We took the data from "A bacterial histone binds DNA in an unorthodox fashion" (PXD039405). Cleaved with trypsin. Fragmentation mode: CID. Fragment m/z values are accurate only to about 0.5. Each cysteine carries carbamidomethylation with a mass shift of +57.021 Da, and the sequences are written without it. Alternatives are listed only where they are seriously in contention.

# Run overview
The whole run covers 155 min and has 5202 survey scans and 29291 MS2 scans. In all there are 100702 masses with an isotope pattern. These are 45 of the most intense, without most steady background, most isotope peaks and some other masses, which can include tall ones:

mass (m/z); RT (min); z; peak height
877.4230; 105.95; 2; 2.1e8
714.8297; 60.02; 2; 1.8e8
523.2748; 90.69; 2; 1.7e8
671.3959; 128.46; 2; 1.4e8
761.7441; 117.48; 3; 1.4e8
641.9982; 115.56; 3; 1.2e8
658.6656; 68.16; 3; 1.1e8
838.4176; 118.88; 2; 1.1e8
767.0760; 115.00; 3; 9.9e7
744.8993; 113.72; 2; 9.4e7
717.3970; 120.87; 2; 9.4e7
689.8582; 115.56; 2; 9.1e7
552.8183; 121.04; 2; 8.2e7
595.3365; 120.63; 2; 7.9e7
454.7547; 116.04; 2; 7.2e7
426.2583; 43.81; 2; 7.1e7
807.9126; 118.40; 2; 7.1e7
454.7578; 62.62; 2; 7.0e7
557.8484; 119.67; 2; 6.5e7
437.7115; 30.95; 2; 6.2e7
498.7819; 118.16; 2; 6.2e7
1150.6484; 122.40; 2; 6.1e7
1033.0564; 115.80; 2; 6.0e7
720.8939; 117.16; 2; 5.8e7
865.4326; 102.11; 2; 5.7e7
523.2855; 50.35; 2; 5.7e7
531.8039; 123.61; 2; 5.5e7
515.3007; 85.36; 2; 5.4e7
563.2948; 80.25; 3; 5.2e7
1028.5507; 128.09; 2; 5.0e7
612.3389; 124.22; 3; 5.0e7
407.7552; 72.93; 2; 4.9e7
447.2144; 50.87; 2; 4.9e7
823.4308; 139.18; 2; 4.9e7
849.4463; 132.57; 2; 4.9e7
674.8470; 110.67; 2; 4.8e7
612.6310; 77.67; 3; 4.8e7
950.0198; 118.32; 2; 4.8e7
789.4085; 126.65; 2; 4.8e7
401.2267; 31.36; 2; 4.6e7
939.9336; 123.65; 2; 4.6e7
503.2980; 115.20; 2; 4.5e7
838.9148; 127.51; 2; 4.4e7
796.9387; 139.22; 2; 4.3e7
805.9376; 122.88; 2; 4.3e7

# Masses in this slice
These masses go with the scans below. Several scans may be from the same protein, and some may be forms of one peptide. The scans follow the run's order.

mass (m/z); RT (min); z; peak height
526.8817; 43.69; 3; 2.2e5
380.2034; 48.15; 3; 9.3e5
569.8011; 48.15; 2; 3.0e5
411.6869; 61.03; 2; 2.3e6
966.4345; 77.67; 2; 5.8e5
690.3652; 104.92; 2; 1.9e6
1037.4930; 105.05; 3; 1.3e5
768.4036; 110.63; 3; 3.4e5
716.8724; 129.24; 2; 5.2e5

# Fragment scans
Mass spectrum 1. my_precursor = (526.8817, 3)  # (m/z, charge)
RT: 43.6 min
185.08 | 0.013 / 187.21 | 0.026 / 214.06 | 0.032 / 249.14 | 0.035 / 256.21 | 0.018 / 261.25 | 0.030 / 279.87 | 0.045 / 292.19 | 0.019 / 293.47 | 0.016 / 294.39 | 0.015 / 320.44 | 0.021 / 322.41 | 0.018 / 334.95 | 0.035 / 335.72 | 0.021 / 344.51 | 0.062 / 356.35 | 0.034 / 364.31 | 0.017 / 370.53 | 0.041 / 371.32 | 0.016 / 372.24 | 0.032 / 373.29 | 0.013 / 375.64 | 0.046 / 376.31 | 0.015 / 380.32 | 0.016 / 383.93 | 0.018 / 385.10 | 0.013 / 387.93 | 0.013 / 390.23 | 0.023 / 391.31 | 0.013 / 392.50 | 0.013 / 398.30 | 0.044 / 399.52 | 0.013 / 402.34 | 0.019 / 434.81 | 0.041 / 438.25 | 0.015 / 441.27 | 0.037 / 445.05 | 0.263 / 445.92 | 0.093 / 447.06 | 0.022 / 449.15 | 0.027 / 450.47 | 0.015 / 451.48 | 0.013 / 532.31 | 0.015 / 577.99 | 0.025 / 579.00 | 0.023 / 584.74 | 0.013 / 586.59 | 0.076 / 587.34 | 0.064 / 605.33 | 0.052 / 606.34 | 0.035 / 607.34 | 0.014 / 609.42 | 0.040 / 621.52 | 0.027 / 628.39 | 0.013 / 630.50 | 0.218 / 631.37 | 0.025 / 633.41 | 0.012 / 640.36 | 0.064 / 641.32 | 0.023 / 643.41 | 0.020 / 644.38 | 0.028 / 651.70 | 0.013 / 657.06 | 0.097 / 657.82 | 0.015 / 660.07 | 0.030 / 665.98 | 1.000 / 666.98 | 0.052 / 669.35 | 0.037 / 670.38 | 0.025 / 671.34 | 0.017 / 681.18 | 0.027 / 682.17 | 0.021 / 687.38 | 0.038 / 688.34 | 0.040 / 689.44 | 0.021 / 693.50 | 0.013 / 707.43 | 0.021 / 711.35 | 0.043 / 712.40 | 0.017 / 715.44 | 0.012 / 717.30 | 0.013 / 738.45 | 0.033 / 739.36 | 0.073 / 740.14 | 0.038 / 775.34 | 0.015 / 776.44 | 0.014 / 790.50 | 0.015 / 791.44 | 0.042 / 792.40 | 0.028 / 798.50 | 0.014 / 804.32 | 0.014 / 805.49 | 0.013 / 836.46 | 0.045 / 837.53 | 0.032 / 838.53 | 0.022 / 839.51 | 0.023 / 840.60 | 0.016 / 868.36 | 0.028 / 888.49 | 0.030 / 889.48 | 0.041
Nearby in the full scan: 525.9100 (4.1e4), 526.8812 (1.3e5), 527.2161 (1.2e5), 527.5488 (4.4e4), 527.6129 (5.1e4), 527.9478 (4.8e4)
Best hit: not identified

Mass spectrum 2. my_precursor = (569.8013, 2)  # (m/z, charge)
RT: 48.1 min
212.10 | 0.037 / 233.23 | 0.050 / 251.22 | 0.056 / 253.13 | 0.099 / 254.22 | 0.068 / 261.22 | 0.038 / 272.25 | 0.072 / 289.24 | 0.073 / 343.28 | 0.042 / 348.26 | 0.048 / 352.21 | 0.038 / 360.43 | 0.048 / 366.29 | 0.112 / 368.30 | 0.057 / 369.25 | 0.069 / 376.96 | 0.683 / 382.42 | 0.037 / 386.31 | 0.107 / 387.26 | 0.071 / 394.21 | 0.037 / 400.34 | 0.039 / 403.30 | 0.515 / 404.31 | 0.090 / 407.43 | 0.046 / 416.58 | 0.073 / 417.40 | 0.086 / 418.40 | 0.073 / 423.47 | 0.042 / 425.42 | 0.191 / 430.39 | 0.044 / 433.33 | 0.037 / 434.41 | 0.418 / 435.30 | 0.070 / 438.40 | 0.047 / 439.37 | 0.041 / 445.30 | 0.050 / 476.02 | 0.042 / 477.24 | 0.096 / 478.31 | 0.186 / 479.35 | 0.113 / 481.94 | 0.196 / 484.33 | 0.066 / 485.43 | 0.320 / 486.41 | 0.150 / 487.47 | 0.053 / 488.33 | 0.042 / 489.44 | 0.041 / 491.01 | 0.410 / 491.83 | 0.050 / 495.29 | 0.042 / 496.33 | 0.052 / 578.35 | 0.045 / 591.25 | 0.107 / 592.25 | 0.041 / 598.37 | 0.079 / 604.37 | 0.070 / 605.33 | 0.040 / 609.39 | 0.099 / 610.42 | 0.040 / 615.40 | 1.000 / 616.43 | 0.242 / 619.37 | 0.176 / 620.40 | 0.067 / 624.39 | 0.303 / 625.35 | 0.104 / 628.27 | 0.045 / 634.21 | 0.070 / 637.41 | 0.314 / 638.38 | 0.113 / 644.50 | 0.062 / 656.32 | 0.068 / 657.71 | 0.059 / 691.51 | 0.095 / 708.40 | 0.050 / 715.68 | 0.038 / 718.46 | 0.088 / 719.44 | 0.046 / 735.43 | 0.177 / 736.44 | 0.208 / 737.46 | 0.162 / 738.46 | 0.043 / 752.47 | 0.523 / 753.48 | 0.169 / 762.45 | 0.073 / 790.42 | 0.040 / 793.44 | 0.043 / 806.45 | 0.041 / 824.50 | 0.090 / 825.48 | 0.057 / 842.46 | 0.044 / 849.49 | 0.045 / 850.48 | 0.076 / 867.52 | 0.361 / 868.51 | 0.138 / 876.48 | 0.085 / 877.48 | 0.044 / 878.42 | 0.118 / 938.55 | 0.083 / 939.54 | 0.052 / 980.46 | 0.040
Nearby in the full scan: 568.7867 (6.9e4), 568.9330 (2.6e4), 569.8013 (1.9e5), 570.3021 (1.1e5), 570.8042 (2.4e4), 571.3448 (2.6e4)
Best hit: ASIDHLVNNR
Reliability: secure, 99%
Also possible: none close
Peak identities: 615.40 -> y5+; 376.96 -> y6++; 752.47 -> y6+; 403.30 -> y3+; 434.41 -> y7++; 491.01 -> y8++; 867.52 -> y7+; 637.41 -> b6+; 616.43 -> y5+ 13C; 736.44 -> b7+; 481.94 -> y8-H2O++; 735.43 -> y6-NH3+; 619.37 -> b6-H2O+; 753.48 -> y6+ 13C; 868.51 -> y7+ 13C; 638.38 -> b6+ 13C; 386.31 -> y3-NH3+; 609.39 -> a6+; 404.31 -> y3+ 13C; 718.46 -> b7-H2O+; 598.37 -> y5-NH3+; 289.24 -> y2+; 272.25 -> b3+; 387.26 -> b4+; 369.25 -> b4-H2O+; 620.40 -> b6-H2O+ 13C; 484.33 -> y4-H2O+; 496.33 -> a5+; 719.44 -> b7-H2O+ 13C; 849.49 -> y7-H2O+

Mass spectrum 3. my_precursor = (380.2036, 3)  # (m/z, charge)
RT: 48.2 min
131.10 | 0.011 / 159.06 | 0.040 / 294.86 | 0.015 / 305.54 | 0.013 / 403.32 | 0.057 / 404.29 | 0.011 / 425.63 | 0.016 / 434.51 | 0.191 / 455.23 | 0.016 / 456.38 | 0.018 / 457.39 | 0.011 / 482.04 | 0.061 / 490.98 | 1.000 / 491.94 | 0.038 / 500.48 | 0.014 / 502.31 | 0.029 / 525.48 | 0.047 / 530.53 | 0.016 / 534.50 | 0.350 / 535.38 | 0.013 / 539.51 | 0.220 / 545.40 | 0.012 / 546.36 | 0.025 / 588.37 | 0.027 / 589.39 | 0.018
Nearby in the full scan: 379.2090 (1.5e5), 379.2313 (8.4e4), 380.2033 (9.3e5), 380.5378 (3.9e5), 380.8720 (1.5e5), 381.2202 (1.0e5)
Same neutral mass as scan 2, at another charge and at about the same time. Shared peaks include that scan's y3+, y7++ and y8++.
Best hit: ASIDHLVNNR
Reliability: secure, 99%
Also possible: none close
Peak identities: 490.98 -> y8++; 534.50 -> y9++; 434.51 -> y7++; 482.04 -> y8-H2O++; 403.32 -> y3+; 525.48 -> y9-H2O++; 159.06 -> b2+; 502.31 -> y4+; 404.29 -> y3+ 13C

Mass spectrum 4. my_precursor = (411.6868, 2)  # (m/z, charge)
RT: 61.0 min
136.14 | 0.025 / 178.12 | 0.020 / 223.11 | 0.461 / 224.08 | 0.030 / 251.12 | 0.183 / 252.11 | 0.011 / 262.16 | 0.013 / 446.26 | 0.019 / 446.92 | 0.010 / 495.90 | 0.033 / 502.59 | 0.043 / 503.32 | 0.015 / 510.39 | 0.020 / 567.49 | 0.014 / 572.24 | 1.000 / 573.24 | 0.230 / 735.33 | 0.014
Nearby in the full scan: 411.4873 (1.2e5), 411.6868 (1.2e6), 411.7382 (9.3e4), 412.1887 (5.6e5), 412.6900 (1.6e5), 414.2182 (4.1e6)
Best hit: no peptide assigned

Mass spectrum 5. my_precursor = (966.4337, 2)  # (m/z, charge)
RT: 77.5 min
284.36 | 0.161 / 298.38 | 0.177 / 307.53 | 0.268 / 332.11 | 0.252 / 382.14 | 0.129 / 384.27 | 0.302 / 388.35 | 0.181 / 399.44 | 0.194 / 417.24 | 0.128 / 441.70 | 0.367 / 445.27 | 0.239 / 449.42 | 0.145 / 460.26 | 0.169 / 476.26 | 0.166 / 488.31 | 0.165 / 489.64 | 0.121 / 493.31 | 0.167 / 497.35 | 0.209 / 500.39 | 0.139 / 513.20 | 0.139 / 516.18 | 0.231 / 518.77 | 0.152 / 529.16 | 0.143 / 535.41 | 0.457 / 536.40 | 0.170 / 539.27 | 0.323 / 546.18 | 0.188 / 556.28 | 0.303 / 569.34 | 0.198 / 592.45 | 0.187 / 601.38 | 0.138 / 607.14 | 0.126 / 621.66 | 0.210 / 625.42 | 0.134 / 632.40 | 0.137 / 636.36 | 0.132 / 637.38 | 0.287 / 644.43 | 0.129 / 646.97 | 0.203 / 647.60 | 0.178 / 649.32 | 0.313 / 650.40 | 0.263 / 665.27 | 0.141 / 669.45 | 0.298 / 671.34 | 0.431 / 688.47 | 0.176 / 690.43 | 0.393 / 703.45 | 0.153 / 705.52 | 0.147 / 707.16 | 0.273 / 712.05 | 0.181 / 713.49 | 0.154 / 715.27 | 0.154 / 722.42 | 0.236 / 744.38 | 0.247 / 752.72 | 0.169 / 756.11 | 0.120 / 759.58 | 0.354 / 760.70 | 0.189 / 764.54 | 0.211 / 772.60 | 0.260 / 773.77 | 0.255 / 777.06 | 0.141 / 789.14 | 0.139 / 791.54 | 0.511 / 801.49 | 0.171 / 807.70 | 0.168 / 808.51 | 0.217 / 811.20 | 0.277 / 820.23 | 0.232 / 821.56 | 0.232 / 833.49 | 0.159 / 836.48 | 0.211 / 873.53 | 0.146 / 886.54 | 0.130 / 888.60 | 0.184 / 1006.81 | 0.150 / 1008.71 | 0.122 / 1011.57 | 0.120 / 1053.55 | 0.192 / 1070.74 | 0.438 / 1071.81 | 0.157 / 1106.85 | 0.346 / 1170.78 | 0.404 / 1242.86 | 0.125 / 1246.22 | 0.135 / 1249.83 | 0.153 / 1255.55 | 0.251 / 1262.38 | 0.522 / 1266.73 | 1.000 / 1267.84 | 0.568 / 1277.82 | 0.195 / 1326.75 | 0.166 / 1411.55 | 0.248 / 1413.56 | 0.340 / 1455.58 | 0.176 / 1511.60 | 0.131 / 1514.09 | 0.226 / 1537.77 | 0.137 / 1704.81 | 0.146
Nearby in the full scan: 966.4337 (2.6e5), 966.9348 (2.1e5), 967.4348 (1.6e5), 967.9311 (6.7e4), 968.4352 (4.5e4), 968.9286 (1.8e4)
Best hit: unidentified

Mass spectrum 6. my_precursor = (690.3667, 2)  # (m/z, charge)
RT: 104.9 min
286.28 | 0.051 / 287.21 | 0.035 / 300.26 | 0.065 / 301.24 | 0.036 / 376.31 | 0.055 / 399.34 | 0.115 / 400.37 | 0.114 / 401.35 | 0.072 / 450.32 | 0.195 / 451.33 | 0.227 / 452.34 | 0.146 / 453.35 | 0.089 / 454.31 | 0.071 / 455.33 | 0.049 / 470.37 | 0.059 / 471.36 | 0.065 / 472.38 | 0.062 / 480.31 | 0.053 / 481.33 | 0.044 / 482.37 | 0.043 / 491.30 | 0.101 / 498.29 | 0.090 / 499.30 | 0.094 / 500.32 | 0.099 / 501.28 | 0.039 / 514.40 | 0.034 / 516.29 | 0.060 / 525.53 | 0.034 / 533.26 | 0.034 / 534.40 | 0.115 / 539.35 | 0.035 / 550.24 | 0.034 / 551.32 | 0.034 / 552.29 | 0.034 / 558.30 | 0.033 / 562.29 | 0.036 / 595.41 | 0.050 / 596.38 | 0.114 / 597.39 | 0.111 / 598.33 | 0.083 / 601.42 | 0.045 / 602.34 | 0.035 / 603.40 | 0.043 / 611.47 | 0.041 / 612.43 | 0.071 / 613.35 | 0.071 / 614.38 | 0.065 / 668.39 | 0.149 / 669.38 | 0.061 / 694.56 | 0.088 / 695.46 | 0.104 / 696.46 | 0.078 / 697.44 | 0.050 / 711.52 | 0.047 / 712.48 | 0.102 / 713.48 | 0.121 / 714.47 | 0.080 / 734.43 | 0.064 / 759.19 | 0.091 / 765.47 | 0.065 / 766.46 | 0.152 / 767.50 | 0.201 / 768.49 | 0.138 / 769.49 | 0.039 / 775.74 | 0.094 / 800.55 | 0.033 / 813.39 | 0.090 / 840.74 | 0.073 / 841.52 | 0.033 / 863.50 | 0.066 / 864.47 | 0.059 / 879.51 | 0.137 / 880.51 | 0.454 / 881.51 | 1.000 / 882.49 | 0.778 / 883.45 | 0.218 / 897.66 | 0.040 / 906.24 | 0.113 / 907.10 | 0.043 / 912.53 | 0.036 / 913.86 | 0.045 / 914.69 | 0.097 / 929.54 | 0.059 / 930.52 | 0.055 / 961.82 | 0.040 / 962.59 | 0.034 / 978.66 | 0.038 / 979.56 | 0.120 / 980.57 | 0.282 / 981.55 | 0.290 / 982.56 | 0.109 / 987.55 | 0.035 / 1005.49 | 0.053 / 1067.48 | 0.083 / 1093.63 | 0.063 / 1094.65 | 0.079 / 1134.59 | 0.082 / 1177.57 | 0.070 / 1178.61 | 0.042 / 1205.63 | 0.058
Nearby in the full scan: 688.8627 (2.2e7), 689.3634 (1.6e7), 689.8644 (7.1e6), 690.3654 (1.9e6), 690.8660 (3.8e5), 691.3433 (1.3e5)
Best hit: unknown

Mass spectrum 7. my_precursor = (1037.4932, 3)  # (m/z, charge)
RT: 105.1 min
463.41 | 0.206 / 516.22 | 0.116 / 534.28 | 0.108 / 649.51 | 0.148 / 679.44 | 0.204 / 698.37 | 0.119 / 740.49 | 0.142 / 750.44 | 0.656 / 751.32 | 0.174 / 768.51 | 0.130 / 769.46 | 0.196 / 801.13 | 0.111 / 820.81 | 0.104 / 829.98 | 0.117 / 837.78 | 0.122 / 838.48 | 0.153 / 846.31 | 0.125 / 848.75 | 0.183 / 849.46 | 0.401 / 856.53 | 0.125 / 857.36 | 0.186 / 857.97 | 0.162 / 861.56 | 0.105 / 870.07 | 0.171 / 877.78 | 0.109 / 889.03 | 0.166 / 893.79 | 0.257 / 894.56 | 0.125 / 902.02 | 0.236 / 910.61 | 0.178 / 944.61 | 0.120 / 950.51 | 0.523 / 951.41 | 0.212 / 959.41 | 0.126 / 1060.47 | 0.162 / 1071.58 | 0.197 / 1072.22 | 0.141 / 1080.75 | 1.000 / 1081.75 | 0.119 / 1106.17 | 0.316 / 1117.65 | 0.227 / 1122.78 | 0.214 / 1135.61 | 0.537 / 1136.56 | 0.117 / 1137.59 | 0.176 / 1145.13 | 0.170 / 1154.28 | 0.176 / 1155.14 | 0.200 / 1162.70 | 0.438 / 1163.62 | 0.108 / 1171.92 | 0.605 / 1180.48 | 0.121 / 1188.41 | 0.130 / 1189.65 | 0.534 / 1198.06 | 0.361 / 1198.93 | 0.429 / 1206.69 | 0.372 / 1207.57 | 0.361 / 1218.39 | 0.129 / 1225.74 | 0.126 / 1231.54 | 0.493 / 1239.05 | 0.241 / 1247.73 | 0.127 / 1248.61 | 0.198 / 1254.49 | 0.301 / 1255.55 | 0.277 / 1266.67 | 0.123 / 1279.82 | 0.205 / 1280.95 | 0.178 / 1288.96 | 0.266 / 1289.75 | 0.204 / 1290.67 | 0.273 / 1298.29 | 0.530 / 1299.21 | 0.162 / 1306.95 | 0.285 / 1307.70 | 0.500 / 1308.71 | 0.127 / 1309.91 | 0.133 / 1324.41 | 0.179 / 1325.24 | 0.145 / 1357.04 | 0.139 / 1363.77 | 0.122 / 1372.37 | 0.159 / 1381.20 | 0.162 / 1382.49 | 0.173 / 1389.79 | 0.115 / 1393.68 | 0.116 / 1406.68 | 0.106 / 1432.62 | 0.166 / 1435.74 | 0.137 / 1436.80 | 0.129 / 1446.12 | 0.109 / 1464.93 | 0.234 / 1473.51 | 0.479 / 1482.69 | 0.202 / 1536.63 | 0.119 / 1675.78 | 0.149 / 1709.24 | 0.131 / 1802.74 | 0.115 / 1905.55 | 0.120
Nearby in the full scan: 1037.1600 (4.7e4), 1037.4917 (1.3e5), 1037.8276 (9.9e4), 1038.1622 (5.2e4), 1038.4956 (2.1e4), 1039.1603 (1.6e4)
Best hit: YYAVTVANDGTVTM[+15.9949]ATGATANATVTDANTTK picked at isotope +1
Reliability: favoured, 70%
Also possible: YYAVTVAN[+0.9840]DGTVTM[+15.9949]ATGATANATVTDANTTK, outside chance, 15%
Deamidation and a 13C precursor both add about 1 Da.
Peak identities (best match): 1080.75 -> b22++; 750.44 -> y7+; 1171.92 -> y24++; 1135.61 -> y11+; 1189.65 -> y12-NH3+; 1298.29 -> y27-H2O++; 950.51 -> y9+; 1307.70 -> y13+; 1231.54 -> b25++; 1473.51 -> y30++ or b30-H2O++; 1162.70 -> y24-H2O++; 849.46 -> y8+; 1206.69 -> y12+; 1198.06 -> y25-H2O++; 1290.67 -> y13-NH3+; 1288.96 -> b26++; 902.02 -> b18++; 951.41 -> y9+ 13C; 463.41 -> y4+; 1279.82 -> b26-H2O++; 679.44 -> b6-H2O+; 1071.58 -> b22-H2O++; 1324.41 -> b27++; 1137.59 -> b11-H2O+; 751.32 -> y7+ 13C; 1381.20 -> b28++; 1372.37 -> b28-H2O++; 649.51 -> y6+; 740.49 -> a7+; 1357.04 -> y28++; 1435.74 -> y15+; 768.51 -> b7+; 1436.80 -> y15+ 13C; 1308.71 -> y13+ 13C; 1136.56 -> y11+ 13C; 534.28 -> y5+

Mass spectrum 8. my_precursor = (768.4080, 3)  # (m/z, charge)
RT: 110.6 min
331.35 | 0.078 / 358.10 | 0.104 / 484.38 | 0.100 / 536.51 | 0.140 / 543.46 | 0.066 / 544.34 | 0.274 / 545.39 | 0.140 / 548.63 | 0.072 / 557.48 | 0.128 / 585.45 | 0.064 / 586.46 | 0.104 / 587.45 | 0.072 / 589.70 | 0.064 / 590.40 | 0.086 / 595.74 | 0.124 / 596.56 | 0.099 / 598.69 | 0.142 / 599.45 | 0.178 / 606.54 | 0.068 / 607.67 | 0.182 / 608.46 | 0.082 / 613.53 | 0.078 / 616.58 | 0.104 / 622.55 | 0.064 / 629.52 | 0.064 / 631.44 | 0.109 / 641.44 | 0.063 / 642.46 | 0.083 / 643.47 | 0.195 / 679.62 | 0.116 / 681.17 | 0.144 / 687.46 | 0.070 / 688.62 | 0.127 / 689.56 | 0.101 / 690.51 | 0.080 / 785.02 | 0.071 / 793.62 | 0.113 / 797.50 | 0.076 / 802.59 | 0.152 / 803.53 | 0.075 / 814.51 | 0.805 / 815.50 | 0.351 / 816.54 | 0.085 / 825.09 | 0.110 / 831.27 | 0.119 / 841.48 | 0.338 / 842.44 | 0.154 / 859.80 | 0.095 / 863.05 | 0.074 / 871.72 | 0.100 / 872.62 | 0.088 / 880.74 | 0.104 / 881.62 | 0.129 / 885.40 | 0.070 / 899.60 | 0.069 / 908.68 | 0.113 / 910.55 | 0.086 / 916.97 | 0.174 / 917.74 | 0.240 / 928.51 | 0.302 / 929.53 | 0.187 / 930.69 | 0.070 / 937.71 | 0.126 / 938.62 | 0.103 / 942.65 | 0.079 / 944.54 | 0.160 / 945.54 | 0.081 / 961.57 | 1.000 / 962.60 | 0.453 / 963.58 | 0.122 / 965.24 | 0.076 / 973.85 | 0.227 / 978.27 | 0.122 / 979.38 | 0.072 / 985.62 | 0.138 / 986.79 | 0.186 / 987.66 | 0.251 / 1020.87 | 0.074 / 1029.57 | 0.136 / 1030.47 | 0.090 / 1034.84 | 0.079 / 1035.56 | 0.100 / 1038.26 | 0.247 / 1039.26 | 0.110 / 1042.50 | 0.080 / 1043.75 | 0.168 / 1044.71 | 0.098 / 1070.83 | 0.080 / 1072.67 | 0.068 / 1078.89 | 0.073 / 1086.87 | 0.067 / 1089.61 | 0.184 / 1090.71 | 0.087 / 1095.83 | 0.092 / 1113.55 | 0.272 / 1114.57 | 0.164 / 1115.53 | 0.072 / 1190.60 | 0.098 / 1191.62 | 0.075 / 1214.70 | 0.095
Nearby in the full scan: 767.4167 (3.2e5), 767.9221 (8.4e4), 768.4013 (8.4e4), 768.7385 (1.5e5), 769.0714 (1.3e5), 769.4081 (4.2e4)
Best hit: LDEIDRVSGQTQFNGVNVLAK
Reliability: secure, 99%
Also possible: none close
Peak identities: 961.57 -> y9+; 814.51 -> y8+; 962.60 -> y9+ 13C; 815.50 -> y8+ 13C; 841.48 -> b7+; 928.51 -> b8+; 544.34 -> y5+; 1113.55 -> b10+; 1038.26 -> y19++; 973.85 -> y18++; 643.47 -> y6+; 929.53 -> b8+ 13C; 1089.61 -> y10+; 916.97 -> y17++; 1043.75 -> b19++; 1114.57 -> b10+ 13C; 944.54 -> y9-NH3+; 842.44 -> b7+ 13C; 802.59 -> b14++; 557.48 -> b10++; 688.62 -> y13++; 937.71 -> b17++; 358.10 -> b3+; 880.74 -> b16++; 1190.60 -> y11+; 1214.70 -> b11+; 1095.83 -> y20++; 1090.71 -> y10+ 13C; 945.54 -> y9-NH3+ 13C; 331.35 -> y3+; 797.50 -> y8-NH3+; 1191.62 -> y11+ 13C

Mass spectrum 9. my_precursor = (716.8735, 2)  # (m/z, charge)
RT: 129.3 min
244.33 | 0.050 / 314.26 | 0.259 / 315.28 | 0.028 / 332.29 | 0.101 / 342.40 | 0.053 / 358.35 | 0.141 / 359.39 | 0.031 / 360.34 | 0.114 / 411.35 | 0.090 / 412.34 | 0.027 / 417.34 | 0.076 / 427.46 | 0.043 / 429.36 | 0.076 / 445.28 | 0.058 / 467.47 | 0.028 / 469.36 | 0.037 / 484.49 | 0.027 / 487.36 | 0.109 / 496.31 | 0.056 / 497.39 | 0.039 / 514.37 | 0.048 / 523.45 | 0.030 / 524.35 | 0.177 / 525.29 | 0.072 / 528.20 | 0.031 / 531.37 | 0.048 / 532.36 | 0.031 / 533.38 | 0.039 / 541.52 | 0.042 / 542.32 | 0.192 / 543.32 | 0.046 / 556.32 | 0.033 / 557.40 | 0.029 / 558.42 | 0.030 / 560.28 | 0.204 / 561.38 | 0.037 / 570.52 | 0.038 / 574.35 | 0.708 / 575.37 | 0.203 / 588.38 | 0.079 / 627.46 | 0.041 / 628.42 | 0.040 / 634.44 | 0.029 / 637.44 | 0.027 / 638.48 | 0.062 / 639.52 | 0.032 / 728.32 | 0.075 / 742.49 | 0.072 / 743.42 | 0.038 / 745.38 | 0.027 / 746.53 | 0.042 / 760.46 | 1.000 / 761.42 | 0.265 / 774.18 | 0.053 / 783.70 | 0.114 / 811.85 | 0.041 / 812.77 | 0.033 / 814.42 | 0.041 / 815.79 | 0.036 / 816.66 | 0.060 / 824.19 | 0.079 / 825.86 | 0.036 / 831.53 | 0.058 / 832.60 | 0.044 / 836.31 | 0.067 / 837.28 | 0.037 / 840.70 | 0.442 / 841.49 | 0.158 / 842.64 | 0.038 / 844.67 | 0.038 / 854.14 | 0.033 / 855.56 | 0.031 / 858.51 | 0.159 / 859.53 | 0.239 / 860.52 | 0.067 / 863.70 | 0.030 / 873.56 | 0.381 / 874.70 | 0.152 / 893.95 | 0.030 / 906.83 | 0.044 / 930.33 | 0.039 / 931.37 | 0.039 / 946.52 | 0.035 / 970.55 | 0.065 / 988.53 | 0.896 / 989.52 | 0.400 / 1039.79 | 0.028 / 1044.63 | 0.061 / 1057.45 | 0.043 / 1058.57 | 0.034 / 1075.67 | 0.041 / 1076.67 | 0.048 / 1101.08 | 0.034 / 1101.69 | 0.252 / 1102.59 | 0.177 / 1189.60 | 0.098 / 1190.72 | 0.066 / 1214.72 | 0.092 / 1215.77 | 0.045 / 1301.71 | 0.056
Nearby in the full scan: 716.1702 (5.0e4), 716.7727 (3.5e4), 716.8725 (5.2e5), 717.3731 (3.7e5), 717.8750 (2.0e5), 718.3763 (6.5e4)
Best hit: none found

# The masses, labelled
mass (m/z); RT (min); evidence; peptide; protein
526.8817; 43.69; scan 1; unknown; -
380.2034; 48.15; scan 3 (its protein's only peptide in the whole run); ASIDHLVNNR; nuoM (rests on one peptide)
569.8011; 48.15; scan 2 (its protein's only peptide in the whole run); ASIDHLVNNR; nuoM (rests on one peptide)
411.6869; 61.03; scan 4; unknown; -
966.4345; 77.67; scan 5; unknown; -
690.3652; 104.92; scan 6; unknown; -
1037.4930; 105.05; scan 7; YYAVTVANDGTVTM[+15.9949]ATGATANATVTDANTTK picked at isotope +1 (uncertain); fliC
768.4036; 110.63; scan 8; LDEIDRVSGQTQFNGVNVLAK; fliC
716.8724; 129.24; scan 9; unknown; -

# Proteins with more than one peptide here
- Scans 7 and 8: 2 peptides of Flagellin (fliC, P04949, Escherichia coli). These scans cover residues 120-140 and 245-275 of its 498 residues.